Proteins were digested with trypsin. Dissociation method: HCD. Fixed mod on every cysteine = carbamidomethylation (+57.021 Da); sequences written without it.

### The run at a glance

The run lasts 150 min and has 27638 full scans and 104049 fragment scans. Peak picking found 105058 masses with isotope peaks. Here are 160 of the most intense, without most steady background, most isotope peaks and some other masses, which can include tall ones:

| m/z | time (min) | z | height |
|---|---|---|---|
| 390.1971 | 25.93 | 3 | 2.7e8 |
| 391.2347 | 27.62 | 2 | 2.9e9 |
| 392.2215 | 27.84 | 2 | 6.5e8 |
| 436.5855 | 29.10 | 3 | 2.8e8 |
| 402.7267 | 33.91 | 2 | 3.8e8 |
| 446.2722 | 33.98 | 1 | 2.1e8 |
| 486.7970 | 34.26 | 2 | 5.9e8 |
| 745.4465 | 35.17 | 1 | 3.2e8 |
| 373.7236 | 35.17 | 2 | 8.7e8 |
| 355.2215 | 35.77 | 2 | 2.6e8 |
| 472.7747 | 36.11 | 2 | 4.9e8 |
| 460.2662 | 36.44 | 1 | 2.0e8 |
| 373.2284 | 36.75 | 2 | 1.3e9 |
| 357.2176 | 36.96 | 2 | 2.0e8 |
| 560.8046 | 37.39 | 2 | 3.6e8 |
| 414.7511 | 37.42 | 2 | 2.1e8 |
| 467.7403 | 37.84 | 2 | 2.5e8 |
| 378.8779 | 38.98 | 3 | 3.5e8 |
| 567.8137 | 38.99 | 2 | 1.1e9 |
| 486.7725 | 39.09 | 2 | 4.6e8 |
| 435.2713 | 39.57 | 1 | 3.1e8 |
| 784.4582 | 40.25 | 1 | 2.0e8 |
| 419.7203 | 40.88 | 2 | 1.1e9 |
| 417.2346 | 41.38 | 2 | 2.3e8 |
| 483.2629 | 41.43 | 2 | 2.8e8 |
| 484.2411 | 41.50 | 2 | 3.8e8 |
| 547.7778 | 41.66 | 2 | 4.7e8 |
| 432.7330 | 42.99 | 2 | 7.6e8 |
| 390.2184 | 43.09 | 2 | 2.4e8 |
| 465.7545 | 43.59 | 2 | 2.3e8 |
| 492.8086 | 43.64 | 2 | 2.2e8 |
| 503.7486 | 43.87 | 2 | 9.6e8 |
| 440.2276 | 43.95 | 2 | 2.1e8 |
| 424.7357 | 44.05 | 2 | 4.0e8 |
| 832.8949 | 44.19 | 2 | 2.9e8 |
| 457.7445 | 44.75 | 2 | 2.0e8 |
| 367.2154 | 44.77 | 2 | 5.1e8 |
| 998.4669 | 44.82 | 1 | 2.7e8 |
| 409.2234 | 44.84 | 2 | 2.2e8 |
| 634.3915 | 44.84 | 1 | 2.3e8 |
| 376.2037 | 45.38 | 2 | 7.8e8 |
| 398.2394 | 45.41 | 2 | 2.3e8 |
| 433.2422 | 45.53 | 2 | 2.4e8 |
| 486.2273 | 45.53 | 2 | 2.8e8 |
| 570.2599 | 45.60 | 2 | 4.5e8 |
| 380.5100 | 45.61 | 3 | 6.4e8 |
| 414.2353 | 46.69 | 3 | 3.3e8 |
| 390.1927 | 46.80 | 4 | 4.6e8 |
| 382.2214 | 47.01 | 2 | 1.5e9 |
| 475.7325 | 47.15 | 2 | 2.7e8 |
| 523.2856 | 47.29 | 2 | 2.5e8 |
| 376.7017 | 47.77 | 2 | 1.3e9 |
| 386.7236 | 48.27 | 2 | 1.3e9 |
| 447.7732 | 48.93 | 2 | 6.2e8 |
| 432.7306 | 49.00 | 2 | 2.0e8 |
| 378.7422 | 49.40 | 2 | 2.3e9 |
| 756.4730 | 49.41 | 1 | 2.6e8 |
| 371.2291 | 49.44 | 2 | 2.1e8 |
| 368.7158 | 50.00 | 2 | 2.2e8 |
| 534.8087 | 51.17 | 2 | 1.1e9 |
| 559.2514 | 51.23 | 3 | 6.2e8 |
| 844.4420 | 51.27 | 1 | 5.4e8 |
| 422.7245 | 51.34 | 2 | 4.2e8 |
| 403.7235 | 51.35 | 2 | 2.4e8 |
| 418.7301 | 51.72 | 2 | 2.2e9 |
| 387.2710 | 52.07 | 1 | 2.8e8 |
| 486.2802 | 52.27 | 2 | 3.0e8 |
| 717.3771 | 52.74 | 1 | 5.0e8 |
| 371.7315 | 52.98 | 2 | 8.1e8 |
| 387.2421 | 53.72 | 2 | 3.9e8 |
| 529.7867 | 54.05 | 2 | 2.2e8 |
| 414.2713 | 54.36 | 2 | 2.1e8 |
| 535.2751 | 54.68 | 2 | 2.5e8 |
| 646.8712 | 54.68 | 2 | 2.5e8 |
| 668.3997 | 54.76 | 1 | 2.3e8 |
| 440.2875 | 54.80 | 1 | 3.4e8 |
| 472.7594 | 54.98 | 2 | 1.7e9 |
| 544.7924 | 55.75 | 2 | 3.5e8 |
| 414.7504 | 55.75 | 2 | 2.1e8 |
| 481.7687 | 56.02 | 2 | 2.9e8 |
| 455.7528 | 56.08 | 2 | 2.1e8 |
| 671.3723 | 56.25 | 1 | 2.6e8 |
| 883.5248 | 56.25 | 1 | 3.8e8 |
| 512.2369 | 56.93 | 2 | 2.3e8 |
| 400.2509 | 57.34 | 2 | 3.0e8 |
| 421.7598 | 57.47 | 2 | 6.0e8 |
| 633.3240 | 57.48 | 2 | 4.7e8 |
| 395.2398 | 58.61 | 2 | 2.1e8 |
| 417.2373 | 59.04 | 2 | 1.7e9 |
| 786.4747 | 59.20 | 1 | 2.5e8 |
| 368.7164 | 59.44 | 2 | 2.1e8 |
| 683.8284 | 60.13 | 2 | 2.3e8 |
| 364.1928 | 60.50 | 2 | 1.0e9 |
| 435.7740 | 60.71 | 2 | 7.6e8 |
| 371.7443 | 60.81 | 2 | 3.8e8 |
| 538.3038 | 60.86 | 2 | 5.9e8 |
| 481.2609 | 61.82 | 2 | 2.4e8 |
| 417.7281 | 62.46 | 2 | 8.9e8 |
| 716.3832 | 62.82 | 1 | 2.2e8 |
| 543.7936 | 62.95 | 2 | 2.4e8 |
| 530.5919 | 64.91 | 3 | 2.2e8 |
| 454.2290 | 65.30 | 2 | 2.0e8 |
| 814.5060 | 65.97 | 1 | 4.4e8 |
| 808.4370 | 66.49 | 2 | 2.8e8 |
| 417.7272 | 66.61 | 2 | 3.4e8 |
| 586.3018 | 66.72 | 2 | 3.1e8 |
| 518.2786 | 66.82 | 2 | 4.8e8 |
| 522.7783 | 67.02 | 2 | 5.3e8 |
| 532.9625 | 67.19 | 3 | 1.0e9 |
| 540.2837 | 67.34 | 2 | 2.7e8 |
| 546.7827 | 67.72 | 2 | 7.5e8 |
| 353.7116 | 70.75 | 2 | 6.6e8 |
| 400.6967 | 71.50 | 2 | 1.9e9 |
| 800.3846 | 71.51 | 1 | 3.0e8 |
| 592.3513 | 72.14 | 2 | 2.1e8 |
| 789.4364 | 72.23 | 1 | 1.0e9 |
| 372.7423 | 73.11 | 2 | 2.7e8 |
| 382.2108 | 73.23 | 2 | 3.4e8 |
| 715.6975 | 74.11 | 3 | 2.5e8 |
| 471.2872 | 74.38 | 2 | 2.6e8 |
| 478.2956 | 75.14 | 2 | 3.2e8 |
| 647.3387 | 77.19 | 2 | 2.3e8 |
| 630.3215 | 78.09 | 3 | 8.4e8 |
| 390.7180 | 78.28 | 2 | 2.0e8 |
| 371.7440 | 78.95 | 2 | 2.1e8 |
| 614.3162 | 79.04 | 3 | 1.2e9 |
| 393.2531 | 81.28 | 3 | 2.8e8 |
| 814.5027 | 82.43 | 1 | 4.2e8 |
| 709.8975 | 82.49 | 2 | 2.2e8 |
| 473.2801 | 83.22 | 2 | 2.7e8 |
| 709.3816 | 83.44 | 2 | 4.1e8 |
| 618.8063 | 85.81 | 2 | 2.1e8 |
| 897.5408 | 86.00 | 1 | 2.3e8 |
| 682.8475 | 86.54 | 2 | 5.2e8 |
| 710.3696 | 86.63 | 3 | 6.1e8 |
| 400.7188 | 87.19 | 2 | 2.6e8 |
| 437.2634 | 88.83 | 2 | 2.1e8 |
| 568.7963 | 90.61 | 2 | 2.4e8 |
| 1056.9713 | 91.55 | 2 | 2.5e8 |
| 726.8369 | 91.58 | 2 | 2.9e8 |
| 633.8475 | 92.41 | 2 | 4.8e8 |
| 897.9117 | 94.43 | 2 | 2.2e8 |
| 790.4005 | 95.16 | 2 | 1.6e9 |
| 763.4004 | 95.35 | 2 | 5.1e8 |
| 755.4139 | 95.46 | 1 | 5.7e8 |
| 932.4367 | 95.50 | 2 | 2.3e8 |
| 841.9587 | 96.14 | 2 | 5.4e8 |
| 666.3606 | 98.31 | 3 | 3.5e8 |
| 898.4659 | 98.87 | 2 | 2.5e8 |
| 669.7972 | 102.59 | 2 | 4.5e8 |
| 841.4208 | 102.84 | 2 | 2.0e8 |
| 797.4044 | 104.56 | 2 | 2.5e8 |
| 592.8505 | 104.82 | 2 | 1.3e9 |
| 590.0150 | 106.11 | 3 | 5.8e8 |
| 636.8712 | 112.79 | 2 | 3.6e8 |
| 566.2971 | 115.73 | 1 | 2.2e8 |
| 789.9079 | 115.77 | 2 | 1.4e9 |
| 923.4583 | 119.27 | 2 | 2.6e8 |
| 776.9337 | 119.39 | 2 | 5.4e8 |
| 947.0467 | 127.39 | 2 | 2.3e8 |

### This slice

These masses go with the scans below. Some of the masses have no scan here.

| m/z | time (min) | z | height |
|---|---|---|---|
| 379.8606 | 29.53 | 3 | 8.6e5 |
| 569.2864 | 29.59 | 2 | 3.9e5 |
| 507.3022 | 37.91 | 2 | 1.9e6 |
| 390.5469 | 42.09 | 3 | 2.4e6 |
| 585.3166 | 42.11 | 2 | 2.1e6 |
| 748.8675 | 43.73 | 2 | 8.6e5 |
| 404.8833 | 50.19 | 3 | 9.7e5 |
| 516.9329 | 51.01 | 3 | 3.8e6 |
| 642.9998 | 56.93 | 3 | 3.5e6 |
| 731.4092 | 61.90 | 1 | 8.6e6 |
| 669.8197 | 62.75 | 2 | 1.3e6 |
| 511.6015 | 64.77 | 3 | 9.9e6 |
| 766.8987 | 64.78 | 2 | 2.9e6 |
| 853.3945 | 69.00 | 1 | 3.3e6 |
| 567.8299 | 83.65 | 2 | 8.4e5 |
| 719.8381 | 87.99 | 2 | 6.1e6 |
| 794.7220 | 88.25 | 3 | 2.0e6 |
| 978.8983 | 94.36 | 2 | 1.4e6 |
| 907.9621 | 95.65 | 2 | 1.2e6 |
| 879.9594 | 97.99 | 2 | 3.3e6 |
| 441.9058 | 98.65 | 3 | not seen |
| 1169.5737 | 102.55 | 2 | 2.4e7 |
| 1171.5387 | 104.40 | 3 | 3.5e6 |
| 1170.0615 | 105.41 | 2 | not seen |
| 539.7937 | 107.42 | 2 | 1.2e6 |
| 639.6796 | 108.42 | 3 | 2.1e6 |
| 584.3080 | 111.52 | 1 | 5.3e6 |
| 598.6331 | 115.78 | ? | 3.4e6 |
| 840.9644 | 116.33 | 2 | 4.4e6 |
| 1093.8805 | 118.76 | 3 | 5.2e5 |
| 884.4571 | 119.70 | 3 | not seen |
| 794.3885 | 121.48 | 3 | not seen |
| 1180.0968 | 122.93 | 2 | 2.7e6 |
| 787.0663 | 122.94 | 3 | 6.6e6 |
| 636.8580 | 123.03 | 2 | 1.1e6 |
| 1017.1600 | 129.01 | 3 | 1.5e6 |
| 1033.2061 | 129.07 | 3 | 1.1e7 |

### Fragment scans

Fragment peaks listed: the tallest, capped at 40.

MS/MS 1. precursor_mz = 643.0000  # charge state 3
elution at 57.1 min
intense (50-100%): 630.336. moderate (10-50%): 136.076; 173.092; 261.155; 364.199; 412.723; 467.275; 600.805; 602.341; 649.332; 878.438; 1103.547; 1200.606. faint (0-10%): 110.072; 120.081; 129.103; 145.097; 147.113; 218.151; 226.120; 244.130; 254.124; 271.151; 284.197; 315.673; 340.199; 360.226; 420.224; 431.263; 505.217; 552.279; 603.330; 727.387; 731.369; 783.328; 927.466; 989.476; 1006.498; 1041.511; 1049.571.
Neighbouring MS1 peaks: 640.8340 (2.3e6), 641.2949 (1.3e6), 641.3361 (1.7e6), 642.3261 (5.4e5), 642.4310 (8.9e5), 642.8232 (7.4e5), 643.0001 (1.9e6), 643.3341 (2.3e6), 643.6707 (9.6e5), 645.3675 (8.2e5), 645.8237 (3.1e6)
Peak labels:
147.113	y1
1006.498	y8
1103.547	y9
552.279	y9++
1200.606	y10
600.805	y10++
727.387	b7
364.199	b7++
412.723	b8++
129.103	y1-H2O
989.476	y8-NH3
244.130	a3
340.199	int PNK
110.072	Imm-H
136.076	Imm-Y
Ranking:
  SSPNKRGPPTYN(+0.98)EHITK | 30%

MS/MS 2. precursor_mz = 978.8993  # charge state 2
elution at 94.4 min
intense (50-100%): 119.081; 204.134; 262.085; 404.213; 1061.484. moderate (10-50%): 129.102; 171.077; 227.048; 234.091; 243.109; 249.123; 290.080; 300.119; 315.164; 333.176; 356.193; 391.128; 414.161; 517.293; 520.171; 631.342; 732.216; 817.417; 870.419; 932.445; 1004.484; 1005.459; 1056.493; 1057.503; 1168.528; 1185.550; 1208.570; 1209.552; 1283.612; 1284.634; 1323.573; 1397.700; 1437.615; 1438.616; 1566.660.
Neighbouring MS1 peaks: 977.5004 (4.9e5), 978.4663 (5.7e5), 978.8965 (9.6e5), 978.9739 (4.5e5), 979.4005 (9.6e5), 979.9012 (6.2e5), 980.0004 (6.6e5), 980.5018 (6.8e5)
Peak labels:
204.134	y2
333.176	y3
404.213	y4
517.293	y5
631.342	y6
817.417	y7
932.445	y8
1061.484	y9
1208.570	y10
1323.573	y11
1437.615	y12
1566.660	y13
262.085	b2
391.128	b3
520.171	b4
129.102	y1-H2O
315.164	y3-H2O
732.216	b6-NH3
234.091	a2
290.080	int CE
1438.616	y12 isotope
Ranking:
  TCEENDFEDWNLAEGK | 99%

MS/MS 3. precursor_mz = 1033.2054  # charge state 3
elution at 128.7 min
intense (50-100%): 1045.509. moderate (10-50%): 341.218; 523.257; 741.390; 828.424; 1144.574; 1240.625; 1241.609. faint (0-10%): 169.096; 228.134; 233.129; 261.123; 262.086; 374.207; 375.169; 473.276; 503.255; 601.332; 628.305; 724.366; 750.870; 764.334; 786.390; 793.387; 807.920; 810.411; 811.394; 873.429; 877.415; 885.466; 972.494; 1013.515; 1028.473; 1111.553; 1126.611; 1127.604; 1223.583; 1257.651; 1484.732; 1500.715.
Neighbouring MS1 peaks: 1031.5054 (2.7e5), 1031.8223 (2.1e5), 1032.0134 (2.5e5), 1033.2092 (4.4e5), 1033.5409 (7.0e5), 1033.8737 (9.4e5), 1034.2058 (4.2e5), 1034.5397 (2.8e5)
Peak labels:
503.255	y5
764.334	y7
877.415	y8
1045.509	y10
523.257	y10++
1144.574	y11
1257.651	y12
628.305	b6
741.390	b7
828.424	b8
1111.553	b11
1240.625	b12
1500.715	b14
1028.473	y10-NH3
724.366	b7-NH3
810.411	b8-H2O
811.394	b8-NH3
1223.583	b12-NH3
169.096	int PA
228.134	int NL
233.129	int PY-CO
261.123	int PY
262.086	int CT
341.218	int IVQ
374.207	int PYI
375.169	int ICT
473.276	int PYIV
601.332	int PYIVQ
Ranking:
  IANQSNLSPSVEPYIVQLVPAICTNAGNK | 90%

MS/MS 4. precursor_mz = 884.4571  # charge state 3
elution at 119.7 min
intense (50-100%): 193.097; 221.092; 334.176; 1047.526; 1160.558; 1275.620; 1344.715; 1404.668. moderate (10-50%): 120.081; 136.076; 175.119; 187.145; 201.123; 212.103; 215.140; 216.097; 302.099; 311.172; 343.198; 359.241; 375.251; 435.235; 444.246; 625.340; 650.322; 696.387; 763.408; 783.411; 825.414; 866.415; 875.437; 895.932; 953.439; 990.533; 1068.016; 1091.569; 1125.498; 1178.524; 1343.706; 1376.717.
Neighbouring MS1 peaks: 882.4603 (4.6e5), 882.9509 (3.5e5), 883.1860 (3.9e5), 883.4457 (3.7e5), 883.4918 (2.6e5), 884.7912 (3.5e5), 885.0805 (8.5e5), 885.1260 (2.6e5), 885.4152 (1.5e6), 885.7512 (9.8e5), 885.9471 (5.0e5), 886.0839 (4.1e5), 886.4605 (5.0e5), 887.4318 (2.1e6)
Peak labels:
175.119	y1
435.235	y3
650.322	y5
763.408	y6
990.533	y8
1091.569	y9
1376.717	y12
215.140	b2
343.198	b3
444.246	b4
1275.620	b12
187.145	a2
136.076	Imm-Y
Ranking:
  TIQTLTTSQDSVGEVTNLLTNPYR | 90%

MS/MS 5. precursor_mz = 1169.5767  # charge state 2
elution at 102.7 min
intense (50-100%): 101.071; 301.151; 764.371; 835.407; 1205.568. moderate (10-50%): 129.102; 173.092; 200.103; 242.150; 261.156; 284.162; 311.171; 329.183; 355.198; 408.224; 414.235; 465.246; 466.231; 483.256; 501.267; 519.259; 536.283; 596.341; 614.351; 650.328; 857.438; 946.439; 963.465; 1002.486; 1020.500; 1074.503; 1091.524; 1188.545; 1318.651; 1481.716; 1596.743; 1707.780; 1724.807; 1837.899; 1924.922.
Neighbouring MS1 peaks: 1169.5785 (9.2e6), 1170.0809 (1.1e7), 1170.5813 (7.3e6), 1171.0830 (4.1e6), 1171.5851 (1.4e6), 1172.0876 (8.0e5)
Peak labels:
261.156	y2
408.224	y3
536.283	y4
650.328	y5
764.371	y6
835.407	y7
963.465	y8
1091.524	y9
1205.568	y10
1318.651	y11
1481.716	y12
1596.743	y13
1724.807	y14
1837.899	y15
1924.922	y16
173.092	b2
301.151	b3
414.235	b4
501.267	b5
614.351	b6
857.438	b8
1020.500	b9
129.102	y1-H2O
519.259	y4-NH3
946.439	y8-NH3
1074.503	y9-NH3
1188.545	y10-NH3
1707.780	y14-NH3
483.256	b5-H2O
596.341	b6-H2O
1002.486	b9-H2O
200.103	int AQ
242.150	int QL
311.171	int QLS-H2O
329.183	int QLS
101.071	Imm-Q
Ranking:
  TAQLSLQDYLNQQANNQFNK | 99%

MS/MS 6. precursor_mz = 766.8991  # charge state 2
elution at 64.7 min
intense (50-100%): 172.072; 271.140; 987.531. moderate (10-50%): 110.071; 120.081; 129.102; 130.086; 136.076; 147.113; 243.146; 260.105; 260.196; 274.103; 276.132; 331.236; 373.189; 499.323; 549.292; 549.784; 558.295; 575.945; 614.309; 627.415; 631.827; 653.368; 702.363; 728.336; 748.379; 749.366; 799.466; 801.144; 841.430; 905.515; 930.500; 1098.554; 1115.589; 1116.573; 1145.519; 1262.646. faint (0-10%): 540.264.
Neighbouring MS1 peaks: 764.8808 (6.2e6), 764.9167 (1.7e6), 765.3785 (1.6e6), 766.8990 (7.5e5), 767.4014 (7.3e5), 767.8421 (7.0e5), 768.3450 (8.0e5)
Peak labels:
147.113	y1
260.196	y2
331.236	y3
499.323	y5
627.415	y6
799.466	y8
930.500	y9
987.531	y10
1115.589	y11
558.295	y11++
1262.646	y12
631.827	y12++
172.072	b2
271.140	b3
129.102	y1-H2O
130.086	y1-NH3
1098.554	y11-NH3
549.292	y11-H2O++
549.784	y11-NH3++
243.146	a3
276.132	int FQ
120.081	Imm-F
Ranking:
  GNVFQGMGDKPAAIK | 99%

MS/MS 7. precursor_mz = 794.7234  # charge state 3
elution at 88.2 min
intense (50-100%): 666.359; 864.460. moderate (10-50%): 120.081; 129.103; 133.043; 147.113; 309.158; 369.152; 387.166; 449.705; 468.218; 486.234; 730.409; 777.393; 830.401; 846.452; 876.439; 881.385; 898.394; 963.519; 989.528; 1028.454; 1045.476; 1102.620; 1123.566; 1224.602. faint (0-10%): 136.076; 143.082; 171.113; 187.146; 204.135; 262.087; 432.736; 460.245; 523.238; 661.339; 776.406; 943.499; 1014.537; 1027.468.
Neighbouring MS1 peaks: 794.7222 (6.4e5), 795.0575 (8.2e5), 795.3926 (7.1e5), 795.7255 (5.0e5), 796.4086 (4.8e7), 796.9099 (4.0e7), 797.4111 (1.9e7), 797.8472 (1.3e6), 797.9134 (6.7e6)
Peak labels:
147.113	y1
204.135	y2
666.359	y6
864.460	y8
432.736	y8++
963.519	y9
1123.566	y10
1224.602	y11
898.394	b10
1045.476	b11
129.103	y1-H2O
846.452	y8-H2O
881.385	b10-NH3
1027.468	b11-H2O
1028.454	b11-NH3
262.087	int TC
387.166	int NTNG
120.081	Imm-F
133.043	Imm-C(cam)
Ranking:
  AGPNTNGSQAFITCVPTPHLDGK | 90%

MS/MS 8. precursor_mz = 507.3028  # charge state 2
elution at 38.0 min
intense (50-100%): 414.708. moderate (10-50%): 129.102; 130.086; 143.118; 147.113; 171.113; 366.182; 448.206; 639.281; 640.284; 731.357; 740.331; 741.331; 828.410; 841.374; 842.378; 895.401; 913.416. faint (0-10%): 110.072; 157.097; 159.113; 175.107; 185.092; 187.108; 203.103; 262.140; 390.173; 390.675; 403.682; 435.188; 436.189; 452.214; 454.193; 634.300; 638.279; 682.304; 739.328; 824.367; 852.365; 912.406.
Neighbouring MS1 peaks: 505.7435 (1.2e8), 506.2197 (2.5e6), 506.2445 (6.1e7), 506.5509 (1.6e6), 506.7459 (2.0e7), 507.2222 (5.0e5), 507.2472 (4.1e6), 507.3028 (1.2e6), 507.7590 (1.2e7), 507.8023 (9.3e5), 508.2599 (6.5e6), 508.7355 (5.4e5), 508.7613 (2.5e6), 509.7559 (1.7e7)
Peak labels:
147.113	y1
129.102	y1-H2O
130.086	y1-NH3
Ranking:
  EALNIKPTK | 60%

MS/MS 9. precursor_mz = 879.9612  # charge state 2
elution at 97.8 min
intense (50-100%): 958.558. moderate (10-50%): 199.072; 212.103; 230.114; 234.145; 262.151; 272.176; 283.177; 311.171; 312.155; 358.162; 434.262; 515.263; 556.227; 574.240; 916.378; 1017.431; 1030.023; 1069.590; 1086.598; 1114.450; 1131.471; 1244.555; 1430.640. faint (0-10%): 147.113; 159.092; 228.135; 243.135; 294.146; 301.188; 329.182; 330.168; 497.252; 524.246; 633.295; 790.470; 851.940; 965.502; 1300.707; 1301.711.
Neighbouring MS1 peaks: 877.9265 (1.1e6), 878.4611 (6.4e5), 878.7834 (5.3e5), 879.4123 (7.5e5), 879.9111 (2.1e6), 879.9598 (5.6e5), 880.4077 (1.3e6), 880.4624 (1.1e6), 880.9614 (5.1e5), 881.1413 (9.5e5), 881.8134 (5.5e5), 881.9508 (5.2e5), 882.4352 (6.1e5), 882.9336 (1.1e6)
Peak labels:
147.113	y1
234.145	y2
434.262	y4
790.470	y8
958.558	y10
1300.707	y13
330.168	b3
574.240	b5
1069.590	y11-NH3
199.072	b2-H2O
312.155	b3-H2O
556.227	b5-H2O
228.135	int VQ
243.135	int LE
329.182	int AGSL
358.162	int LED
1301.711	y13 isotope
Ranking:
  ESLEDVQPAGSLVSLSK | 99%

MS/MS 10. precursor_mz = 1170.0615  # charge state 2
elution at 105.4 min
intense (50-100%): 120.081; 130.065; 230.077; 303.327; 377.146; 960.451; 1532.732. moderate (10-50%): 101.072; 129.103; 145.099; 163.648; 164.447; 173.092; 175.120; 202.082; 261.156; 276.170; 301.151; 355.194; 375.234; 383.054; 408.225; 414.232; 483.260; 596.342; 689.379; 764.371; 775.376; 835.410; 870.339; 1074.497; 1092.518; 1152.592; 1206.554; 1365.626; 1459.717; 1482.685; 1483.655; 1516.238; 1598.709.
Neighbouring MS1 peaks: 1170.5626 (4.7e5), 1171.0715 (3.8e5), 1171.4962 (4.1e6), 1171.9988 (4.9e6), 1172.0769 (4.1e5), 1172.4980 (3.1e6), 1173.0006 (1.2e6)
Peak labels:
261.156	y2
408.225	y3
764.371	y6
835.410	y7
1206.554	y10
1482.685	y12
173.092	b2
301.151	b3
414.232	b4
129.103	y1-H2O
1074.497	y9-NH3
483.260	b5-H2O
596.342	b6-H2O
145.099	a2
101.072	Imm-Q
120.081	Imm-F
Ranking:
  TAQLSLQDYLN(+0.98)QQANNQFNK | 35%
  TAQLSLQDYLNQQ(+0.98)ANNQFNK | 30%
  TAQLSLQDYLNQ(+0.98)QANNQFNK | 25%
These differ only in where the modification sits.

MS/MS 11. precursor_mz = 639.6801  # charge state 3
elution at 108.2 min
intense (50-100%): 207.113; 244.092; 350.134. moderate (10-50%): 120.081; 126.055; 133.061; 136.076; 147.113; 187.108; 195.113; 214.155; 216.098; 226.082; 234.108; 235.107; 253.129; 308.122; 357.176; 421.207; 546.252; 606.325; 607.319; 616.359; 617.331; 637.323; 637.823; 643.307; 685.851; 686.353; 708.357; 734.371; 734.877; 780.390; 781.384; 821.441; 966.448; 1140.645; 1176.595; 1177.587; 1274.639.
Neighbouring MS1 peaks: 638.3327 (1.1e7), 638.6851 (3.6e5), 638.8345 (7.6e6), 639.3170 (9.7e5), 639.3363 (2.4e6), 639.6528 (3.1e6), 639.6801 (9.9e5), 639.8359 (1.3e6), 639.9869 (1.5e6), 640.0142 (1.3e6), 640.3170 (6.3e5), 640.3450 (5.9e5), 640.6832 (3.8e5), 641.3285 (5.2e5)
Peak labels:
253.129	y2
616.359	y5
1140.645	y11
244.092	b2
357.176	b3
226.082	b2-H2O
216.098	a2
308.122	int SGY
421.207	int ISGY
136.076	Imm-Y
Ranking:
  NEISGYIGSGPLIILHPH | 75%

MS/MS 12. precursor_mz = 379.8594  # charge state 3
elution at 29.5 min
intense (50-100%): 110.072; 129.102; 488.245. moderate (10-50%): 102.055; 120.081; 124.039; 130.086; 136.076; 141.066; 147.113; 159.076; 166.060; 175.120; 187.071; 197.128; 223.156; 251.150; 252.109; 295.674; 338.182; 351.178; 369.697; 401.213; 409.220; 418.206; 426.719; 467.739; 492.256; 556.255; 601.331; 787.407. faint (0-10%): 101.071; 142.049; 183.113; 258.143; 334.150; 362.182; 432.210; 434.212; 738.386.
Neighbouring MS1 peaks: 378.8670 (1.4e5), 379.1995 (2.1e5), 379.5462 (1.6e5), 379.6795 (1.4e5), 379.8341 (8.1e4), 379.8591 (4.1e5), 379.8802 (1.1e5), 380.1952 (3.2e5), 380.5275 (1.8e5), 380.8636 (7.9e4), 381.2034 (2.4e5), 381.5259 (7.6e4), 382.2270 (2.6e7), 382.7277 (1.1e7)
Peak labels:
175.120	y1
401.213	y3
488.245	y4
601.331	y5
738.386	y6
369.697	y6++
426.719	y7++
187.071	b2
418.206	y7-NH3++
467.739	y8-NH3++
159.076	a2
258.143	a3
223.156	int HI-CO
251.150	int HI
252.109	int NH
338.182	int HIS
351.178	int VNH
102.055	Imm-E
110.072	Imm-H
Ranking:
  GEVNHISPER | 99%

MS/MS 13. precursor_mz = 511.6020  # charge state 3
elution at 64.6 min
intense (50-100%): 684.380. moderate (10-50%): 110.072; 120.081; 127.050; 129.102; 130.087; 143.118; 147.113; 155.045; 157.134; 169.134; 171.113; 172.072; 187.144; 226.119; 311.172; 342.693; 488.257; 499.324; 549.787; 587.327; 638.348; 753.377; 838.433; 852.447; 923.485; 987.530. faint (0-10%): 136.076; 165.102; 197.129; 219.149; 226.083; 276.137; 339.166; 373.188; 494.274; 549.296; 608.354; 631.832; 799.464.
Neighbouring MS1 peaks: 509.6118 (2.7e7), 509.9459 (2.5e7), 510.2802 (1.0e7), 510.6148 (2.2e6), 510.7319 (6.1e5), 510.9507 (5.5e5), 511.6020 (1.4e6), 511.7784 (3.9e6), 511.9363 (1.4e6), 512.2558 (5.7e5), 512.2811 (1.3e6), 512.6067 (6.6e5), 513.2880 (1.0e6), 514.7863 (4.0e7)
Same neutral mass as scan 6, in a different charge state and at about the same time. Shared peaks include that scan's b2, y1, y5, y8, y10 and y12++.
Peak labels:
147.113	y1
499.324	y5
799.464	y8
987.530	y10
494.274	y10++
631.832	y12++
172.072	b2
129.102	y1-H2O
130.087	y1-NH3
549.296	y11-H2O++
549.787	y11-NH3++
155.045	b2-NH3
120.081	Imm-F
Ranking:
  GNVFQGMGDKPAAIK | 90%

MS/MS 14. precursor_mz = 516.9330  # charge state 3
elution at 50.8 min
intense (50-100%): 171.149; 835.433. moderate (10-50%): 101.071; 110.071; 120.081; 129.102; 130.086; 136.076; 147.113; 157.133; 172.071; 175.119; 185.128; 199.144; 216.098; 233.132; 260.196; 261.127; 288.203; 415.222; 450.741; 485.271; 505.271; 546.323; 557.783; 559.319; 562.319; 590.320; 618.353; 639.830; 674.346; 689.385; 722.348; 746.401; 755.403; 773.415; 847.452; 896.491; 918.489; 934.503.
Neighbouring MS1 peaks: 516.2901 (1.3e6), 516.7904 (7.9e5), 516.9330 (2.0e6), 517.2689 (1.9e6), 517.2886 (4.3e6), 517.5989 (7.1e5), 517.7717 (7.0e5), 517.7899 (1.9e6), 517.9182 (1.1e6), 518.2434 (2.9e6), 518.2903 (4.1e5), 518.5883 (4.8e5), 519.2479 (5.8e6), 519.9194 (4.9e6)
Relative to scan 13, the neutral mass is about 15.99 Da heavier. Recurring here: scan 13's b2 and y1. Shifted by that mass, divided by the ion's charge: scan 13's y12++ to 639.830.
Peak labels:
147.113	y1
260.196	y2
639.830	y12++
172.071	b2
129.102	y1-H2O
130.086	y1-NH3
557.783	y11-NH3++
101.071	Imm-Q
120.081	Imm-F
Ranking:
  GNVFQGM(+15.99)GDKPAAIK | 90%

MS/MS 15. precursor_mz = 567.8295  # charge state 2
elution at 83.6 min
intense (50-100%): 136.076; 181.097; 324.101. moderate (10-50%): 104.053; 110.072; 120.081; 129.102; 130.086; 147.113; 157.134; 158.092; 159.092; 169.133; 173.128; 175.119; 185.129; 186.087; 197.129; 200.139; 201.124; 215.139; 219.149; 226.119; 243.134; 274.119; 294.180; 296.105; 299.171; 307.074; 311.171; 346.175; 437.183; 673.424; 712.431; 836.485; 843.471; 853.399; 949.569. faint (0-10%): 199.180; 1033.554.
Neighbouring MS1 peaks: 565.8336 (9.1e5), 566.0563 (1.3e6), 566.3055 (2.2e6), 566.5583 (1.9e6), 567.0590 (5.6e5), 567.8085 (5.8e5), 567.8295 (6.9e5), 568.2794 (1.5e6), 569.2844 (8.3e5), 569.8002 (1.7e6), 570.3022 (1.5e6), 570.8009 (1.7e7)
Peak labels:
147.113	y1
673.424	y6
836.485	y7
949.569	y8
186.087	b2
299.171	b3
129.102	y1-H2O
130.086	y1-NH3
200.139	y2-H2O
201.124	y2-NH3
158.092	a2
136.076	Imm-Y
Ranking:
  NAIYQTLLAK | 90%

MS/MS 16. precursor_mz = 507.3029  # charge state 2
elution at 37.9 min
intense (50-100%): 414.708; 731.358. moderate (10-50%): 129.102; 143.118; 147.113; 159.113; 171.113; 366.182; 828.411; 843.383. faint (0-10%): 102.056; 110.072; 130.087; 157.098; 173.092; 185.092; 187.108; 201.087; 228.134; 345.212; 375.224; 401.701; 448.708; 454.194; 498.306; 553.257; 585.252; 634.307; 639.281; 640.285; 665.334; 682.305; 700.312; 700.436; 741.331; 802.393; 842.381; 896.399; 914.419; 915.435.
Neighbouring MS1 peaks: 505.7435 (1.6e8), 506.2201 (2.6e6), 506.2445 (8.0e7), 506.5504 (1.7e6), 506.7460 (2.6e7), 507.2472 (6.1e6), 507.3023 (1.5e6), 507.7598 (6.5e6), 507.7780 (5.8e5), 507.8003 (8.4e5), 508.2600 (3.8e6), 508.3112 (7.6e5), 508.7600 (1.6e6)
Peak labels:
147.113	y1
345.212	y3
700.436	y6
201.087	b2
129.102	y1-H2O
130.087	y1-NH3
102.056	a1
173.092	a2
498.306	precursor-H2O++
Ranking:
  EALNIKPTK | 90%
Probable co-eluting peptide: VSPPGSDVEK (2+, m/z 507.76): b2 187.108, y3 375.224, y6 634.307, y7 731.358, y8 828.411

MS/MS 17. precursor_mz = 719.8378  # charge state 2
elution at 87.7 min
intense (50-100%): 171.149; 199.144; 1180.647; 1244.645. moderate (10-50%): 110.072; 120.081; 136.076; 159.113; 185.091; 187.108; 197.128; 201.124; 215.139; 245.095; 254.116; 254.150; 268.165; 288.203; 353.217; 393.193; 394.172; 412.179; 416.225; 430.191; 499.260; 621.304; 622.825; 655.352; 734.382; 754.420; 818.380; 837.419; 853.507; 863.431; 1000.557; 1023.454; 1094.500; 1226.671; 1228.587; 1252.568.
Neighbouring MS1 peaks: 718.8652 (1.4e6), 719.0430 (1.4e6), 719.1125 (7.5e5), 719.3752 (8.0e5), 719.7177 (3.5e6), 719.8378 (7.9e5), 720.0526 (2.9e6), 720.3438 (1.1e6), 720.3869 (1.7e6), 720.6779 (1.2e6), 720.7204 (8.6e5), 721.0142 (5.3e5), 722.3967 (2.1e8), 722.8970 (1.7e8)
Peak labels:
393.193	y3
621.304	y5
734.382	y6
863.431	y7
1023.454	y8
1094.500	y9
1252.568	y11
187.108	b2
818.380	b8
159.113	a2
Ranking:
  SVGTACEIIDSMR | 99%

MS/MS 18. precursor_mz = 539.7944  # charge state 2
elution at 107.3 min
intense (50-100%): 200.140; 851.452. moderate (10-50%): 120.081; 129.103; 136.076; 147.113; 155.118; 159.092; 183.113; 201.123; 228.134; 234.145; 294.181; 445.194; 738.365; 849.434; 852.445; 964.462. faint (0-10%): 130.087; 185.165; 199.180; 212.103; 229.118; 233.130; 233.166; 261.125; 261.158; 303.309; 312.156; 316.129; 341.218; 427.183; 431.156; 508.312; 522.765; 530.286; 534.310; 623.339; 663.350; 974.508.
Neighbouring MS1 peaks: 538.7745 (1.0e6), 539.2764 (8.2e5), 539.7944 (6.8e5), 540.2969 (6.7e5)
Peak labels:
147.113	y1
294.181	y2
508.312	y4
623.339	y5
738.365	y6
851.452	y7
228.134	b2
341.218	b3
129.103	y1-H2O
130.087	y1-NH3
200.140	a2
201.123	int LD-CO
229.118	int LD
233.166	int LF-CO
261.158	int LF
445.194	int LDDT
120.081	Imm-F
Ranking:
  NLLDDTLFK | 99%

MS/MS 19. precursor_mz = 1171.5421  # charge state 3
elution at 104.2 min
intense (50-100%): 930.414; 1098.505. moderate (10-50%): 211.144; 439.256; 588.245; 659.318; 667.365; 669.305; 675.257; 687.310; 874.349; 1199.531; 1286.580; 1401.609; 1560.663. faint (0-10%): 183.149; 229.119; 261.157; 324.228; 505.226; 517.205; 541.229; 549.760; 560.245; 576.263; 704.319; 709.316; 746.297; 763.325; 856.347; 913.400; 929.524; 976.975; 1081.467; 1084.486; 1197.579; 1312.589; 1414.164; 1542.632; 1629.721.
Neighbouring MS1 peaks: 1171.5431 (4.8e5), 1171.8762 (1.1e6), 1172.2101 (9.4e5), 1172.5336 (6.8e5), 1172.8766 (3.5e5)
Peak labels:
261.157	y2
505.226	y4
576.263	y5
704.319	y6
930.414	y8
1098.505	y10
549.760	y10++
1286.580	y12
1401.609	y13
1629.721	y15
976.975	y18++
517.205	b5
687.310	b7
1560.663	b17
913.400	y8-NH3
1081.467	y10-NH3
669.305	b7-H2O
1084.486	b12-H2O
1542.632	b17-H2O
659.318	a7
183.149	int LP-CO
211.144	int LP
229.119	int ID
324.228	int PLI
439.256	int PLID
667.365	int PLIDLD
Ranking:
  VCGAEGLPGSSSSGDAQPLIDLDSTPAPEQADENK | 90%

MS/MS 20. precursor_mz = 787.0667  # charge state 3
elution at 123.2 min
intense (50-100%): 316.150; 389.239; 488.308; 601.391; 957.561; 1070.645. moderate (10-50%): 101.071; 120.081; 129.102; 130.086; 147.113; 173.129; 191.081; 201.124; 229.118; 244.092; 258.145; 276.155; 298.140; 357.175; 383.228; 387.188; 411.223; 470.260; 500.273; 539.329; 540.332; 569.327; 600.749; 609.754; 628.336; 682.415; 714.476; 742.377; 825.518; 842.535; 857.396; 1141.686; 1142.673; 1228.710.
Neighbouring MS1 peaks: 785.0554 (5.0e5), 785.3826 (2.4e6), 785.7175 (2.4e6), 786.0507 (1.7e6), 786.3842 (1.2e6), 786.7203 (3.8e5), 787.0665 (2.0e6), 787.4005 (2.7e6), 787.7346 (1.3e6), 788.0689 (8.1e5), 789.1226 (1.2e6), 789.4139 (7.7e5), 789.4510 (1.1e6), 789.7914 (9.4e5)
Peak labels:
147.113	y1
276.155	y2
389.239	y3
488.308	y4
601.391	y5
714.476	y6
842.535	y7
957.561	y8
1070.645	y9
1141.686	y10
1228.710	y11
229.118	b2
316.150	b3
500.273	b5
628.336	b6
742.377	b7
857.396	b8
129.102	y1-H2O
130.086	y1-NH3
258.145	y2-H2O
298.140	b3-H2O
411.223	b4-H2O
201.124	a2
244.092	int DQ
357.175	int LDQ
387.188	int DSLA
470.260	int LDQL
101.071	Imm-Q
Ranking:
  IDSLAQNDCNSALDQLLVLEK | 99%

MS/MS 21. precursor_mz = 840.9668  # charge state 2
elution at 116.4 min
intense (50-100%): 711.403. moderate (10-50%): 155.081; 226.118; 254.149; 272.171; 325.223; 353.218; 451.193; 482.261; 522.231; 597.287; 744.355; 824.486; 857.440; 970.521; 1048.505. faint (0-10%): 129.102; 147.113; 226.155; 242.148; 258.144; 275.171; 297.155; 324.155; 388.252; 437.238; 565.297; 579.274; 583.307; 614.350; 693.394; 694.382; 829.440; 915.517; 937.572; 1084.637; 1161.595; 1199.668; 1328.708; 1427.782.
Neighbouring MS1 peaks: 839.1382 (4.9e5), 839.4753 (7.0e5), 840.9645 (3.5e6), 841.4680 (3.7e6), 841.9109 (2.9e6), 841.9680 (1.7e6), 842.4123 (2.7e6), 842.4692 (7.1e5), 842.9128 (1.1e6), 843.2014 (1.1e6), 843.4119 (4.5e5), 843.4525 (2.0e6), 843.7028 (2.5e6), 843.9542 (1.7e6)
Peak labels:
147.113	y1
275.171	y2
388.252	y3
614.350	y5
711.403	y6
824.486	y7
937.572	y8
1084.637	y9
1199.668	y10
1328.708	y11
1427.782	y12
155.081	b2
254.149	b3
353.218	b4
482.261	b5
597.287	b6
744.355	b7
857.440	b8
970.521	b9
129.102	y1-H2O
258.144	y2-NH3
693.394	y6-H2O
694.382	y6-NH3
579.274	b6-H2O
226.155	a3
325.223	a4
829.440	a8
242.148	int IQ
324.155	int PPE
437.238	int LPPE
565.297	int PPEIQ
Ranking:
  PGVVEDFILPPEIQK | 99%

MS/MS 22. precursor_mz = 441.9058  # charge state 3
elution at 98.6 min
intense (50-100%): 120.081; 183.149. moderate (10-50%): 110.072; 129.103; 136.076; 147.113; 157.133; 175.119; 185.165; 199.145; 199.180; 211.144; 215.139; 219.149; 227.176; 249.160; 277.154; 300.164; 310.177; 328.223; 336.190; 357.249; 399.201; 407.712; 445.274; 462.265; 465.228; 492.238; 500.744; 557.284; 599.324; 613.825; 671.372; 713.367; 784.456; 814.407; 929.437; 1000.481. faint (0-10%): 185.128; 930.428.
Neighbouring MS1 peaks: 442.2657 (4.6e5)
Peak labels:
175.119	y1
462.265	y4
599.324	y5
300.164	y5++
713.367	y6
814.407	y7
407.712	y7++
929.437	y8
465.228	y8++
1000.481	y9
500.744	y9++
557.284	y10++
613.825	y11++
211.144	b2
399.201	y7-NH3++
492.238	y9-NH3++
183.149	a2
157.133	int LA-CO
185.128	int LA
199.180	int LL-CO
227.176	int LL
110.072	Imm-H
Ranking:
  PLLADTNHSLSR | 99%

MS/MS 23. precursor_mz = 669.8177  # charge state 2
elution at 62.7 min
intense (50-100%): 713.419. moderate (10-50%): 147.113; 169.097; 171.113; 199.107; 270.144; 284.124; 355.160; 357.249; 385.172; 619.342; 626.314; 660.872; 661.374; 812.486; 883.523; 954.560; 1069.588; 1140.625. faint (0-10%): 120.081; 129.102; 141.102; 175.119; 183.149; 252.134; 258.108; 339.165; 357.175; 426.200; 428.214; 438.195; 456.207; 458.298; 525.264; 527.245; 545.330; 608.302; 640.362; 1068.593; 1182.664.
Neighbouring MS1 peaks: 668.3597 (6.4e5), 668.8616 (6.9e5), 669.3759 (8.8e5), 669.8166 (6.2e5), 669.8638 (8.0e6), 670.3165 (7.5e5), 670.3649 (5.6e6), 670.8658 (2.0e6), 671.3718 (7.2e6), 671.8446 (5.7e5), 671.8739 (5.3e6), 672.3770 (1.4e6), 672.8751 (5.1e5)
Peak labels:
175.119	y1
120.081	Imm-F
Ranking:
  FSANSDINSDIR | 60%

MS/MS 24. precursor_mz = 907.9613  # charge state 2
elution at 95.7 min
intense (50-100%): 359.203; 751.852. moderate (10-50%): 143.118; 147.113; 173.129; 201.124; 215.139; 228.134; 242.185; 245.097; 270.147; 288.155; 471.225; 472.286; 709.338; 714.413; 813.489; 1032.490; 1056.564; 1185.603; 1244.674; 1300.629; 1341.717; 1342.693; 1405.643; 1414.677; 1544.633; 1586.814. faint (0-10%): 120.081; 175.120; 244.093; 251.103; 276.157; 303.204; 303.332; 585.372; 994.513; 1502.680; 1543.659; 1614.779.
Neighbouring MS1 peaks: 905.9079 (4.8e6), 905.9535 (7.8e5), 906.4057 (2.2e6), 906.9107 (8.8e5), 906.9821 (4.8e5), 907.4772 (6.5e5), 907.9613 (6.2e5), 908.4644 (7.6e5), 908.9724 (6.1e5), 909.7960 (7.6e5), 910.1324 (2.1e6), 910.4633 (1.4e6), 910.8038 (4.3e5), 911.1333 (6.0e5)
Peak labels:
175.120	y1
359.203	y3
472.286	y4
585.372	y5
714.413	y6
813.489	y7
1056.564	y9
1185.603	y10
1300.629	y11
1414.677	y12
1614.779	y14
201.124	b2
288.155	b3
270.147	b3-H2O
173.129	a2
Ranking:
  SISLNDENEVEILPSR | 99%

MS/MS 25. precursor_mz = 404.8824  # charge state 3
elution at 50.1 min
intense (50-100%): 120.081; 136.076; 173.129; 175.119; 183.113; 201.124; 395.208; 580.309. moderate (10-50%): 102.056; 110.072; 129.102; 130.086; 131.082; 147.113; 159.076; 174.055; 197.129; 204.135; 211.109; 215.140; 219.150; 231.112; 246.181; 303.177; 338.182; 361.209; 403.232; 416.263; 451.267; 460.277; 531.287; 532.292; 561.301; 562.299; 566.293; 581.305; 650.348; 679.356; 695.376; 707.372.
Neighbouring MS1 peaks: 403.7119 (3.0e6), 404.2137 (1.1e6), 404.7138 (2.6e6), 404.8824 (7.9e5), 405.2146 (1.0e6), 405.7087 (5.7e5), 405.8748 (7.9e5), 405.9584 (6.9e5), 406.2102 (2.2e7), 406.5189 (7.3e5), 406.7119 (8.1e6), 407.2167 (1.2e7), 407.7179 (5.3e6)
Peak labels:
147.113	y1
361.209	y3
201.124	b2
129.102	y1-H2O
130.086	y1-NH3
183.113	b2-H2O
173.129	a2
102.056	Imm-E
110.072	Imm-H
Ranking:
  SLSQHVEAVDK | 25%

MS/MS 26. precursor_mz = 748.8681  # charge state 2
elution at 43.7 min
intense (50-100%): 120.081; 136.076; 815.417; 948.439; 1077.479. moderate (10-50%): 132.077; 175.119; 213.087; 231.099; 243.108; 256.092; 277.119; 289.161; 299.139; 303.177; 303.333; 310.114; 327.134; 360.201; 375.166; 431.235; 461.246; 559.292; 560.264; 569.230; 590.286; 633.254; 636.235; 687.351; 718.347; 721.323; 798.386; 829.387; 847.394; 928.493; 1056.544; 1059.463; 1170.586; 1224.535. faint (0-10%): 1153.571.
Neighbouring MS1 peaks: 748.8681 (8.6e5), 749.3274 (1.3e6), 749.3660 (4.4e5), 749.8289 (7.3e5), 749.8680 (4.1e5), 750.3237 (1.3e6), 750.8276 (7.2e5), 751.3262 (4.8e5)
Peak labels:
175.119	y1
303.177	y2
431.235	y3
559.292	y4
687.351	y5
815.417	y6
928.493	y7
1056.544	y8
1170.586	y9
327.134	b2
569.230	b4
798.386	y6-NH3
1153.571	y9-NH3
299.139	a2
243.108	int NQ
136.076	Imm-Y
Ranking:
  YYNQLQQQQQR | 99%

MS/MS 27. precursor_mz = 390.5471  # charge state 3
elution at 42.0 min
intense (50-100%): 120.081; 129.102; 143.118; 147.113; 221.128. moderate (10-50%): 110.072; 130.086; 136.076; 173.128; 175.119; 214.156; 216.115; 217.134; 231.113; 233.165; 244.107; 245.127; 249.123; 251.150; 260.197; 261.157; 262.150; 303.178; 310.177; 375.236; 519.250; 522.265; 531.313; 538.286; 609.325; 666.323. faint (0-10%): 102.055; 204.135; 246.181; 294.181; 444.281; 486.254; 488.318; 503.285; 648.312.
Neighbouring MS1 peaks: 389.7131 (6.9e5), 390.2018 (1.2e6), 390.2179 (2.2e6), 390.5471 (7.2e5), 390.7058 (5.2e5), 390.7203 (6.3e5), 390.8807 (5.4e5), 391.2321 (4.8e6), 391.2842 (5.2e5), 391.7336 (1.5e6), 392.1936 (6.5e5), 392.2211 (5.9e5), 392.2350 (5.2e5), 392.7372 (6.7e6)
Peak labels:
175.119	y1
262.150	y2
375.236	y3
488.318	y4
251.150	b2
245.127	y2-NH3
102.055	Imm-E
110.072	Imm-H
Ranking:
  IHSQESLLSR | 90%

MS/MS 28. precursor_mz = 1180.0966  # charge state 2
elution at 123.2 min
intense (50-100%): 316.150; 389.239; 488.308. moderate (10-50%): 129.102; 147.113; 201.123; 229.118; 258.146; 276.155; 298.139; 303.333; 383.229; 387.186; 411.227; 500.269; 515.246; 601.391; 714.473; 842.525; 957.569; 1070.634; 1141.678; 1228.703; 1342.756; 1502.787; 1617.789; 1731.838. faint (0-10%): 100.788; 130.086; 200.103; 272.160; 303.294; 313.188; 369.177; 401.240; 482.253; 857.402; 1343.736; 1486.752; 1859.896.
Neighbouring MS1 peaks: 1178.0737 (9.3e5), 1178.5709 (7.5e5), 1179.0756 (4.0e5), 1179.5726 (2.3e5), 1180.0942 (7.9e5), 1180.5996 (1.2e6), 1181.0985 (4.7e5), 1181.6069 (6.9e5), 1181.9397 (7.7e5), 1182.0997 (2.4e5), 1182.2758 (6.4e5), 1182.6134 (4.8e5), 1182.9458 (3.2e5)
The same neutral mass as scan 20, in a different charge state and at about the same time. Shared peaks include that scan's y4, y5, y6, y7, y8, y9, y10 and y11.
Peak labels:
147.113	y1
276.155	y2
389.239	y3
488.308	y4
601.391	y5
714.473	y6
842.525	y7
957.569	y8
1070.634	y9
1141.678	y10
1228.703	y11
1342.756	y12
1502.787	y13
1617.789	y14
1731.838	y15
1859.896	y16
229.118	b2
316.150	b3
500.269	b5
857.402	b8
129.102	y1-H2O
130.086	y1-NH3
258.146	y2-H2O
298.139	b3-H2O
411.227	b4-H2O
482.253	b5-H2O
201.123	a2
200.103	int AQ
272.160	int SLA
313.188	int LAQ
387.186	int DSLA
Ranking:
  IDSLAQNDCNSALDQLLVLEK | 98%

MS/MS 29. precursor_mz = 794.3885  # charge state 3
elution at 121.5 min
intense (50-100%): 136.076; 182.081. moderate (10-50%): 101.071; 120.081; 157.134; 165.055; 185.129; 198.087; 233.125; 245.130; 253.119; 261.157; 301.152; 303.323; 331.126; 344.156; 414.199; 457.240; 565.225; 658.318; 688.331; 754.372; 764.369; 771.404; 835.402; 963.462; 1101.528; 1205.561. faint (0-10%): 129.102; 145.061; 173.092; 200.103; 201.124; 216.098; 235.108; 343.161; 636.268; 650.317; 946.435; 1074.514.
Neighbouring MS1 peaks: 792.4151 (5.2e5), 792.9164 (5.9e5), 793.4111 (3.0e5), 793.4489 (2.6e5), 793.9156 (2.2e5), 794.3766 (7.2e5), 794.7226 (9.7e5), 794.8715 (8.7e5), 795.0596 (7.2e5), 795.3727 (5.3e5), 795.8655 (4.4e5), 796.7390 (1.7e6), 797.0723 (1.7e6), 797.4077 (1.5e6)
Against scan 5, this peptide measures about 43.00 Da heavier. The peaks in common include scan 5's y2, y5, y6, y7, y8 and y10. Shifted by that mass: that scan's b2 to 216.098, b3 to 344.156, b4 to 457.240.
Peak labels:
261.157	y2
650.317	y5
764.369	y6
835.402	y7
963.462	y8
1205.561	y10
145.061	b1
216.098	b2
344.156	b3
457.240	b4
129.102	y1-H2O
946.435	y8-NH3
198.087	b2-H2O
200.103	int AQ
201.124	int LS
101.071	Imm-Q
120.081	Imm-F
136.076	Imm-Y
Ranking:
  (+43.01)-TAQLSLQDYLNQQANNQFNK | 90%

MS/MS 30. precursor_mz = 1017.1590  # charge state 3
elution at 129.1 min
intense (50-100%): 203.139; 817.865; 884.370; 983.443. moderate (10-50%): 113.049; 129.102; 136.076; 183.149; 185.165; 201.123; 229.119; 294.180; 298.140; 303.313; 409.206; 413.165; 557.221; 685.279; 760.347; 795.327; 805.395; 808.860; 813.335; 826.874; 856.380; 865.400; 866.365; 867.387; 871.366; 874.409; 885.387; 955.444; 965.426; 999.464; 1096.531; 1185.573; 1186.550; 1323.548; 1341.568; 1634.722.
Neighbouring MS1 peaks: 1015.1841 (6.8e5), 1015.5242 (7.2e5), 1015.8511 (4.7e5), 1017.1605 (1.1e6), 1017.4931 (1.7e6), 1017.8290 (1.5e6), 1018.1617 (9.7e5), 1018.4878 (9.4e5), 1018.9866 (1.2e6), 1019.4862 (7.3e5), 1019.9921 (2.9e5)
Peak labels: nothing assigned
Ranking: no reliable match

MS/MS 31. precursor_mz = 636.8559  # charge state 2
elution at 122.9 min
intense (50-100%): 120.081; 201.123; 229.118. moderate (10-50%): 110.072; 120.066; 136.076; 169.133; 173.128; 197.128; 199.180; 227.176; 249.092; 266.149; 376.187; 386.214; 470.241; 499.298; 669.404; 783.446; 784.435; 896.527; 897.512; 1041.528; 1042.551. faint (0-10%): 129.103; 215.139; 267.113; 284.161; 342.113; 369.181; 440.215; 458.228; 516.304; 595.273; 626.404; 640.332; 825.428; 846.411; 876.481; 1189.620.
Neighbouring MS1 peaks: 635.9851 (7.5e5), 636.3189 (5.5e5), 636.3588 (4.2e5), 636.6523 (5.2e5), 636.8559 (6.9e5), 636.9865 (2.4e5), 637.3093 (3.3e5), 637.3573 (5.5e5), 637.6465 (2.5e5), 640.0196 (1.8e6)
Peak labels:
386.214	y3
499.298	y4
669.404	y6
784.435	y7
897.512	y8
229.118	b2
376.187	b3
201.123	a2
199.180	int LL-CO
227.176	int LL
120.081	Imm-F
Ranking:
  DLFLN(+0.98)GLLPNR | 75%
  DLFLNGLLPNR selected as M+1 | 10%
A deamidated peptide is hard to tell from a heavier isotope of the unmodified one.

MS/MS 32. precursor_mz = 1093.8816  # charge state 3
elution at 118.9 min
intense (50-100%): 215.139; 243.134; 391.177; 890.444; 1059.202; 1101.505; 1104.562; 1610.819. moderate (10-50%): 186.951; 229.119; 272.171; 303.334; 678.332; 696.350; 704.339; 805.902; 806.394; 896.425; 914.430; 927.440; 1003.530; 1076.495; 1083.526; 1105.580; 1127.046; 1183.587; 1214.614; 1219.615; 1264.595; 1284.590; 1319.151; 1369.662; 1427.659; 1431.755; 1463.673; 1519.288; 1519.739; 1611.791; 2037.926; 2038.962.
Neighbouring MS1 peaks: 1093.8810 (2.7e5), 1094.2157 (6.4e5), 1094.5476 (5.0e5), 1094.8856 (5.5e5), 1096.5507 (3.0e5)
Peak labels:
704.339	y6
890.444	y8
1003.530	y9
1104.562	y10
1264.595	y11
1427.659	y12
927.440	y16++
2037.926	y18
1083.526	y19++
1127.046	y20++
1183.587	y21++
1319.151	y24++
1369.662	y25++
243.134	b2
914.430	b9
1610.819	b16
805.902	b16++
696.350	b7-H2O
896.425	b9-H2O
215.139	a2
229.119	int LD
Ranking:
  EILDATAEALSKPSPSLEYCTLSVDEALEK | 90%

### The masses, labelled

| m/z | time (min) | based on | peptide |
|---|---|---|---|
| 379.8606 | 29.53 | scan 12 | GEVNHISPER |
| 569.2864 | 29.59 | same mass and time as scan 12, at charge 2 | GEVNHISPER |
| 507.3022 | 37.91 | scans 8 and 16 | EALNIKPTK |
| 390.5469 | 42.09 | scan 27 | IHSQESLLSR |
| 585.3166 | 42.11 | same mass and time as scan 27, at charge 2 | IHSQESLLSR |
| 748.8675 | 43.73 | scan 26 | YYNQLQQQQQR |
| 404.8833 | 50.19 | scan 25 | SLSQHVEAVDK (only a guess) |
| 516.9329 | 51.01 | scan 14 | GNVFQGM(+15.99)GDKPAAIK |
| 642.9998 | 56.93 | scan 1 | SSPNKRGPPTYN(+0.98)EHITK (only a guess) |
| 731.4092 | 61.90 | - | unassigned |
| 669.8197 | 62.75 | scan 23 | FSANSDINSDIR (uncertain) |
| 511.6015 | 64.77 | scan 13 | GNVFQGMGDKPAAIK |
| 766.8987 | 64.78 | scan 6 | GNVFQGMGDKPAAIK |
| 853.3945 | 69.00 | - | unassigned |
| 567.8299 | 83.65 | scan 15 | NAIYQTLLAK |
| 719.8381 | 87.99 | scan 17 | SVGTACEIIDSMR |
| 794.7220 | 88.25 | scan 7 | AGPNTNGSQAFITCVPTPHLDGK |
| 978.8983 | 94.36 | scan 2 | TCEENDFEDWNLAEGK |
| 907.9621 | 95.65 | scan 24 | SISLNDENEVEILPSR |
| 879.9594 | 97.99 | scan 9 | ESLEDVQPAGSLVSLSK |
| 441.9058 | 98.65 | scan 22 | PLLADTNHSLSR |
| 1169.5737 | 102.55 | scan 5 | TAQLSLQDYLNQQANNQFNK |
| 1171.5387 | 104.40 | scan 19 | VCGAEGLPGSSSSGDAQPLIDLDSTPAPEQADENK |
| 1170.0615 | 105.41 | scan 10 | TAQLSLQDYLN(+0.98)QQANNQFNK (site uncertain) |
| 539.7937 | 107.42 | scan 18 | NLLDDTLFK |
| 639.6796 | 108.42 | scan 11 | NEISGYIGSGPLIILHPH (uncertain) |
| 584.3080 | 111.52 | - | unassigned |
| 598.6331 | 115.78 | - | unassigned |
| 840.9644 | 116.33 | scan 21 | PGVVEDFILPPEIQK |
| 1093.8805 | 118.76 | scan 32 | EILDATAEALSKPSPSLEYCTLSVDEALEK |
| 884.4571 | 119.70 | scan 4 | TIQTLTTSQDSVGEVTNLLTNPYR |
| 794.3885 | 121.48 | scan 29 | (+43.01)-TAQLSLQDYLNQQANNQFNK |
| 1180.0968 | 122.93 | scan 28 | IDSLAQNDCNSALDQLLVLEK |
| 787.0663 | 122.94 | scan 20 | IDSLAQNDCNSALDQLLVLEK |
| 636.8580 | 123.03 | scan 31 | DLFLN(+0.98)GLLPNR (uncertain) |
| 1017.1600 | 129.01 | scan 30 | unassigned |
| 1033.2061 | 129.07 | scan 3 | IANQSNLSPSVEPYIVQLVPAICTNAGNK |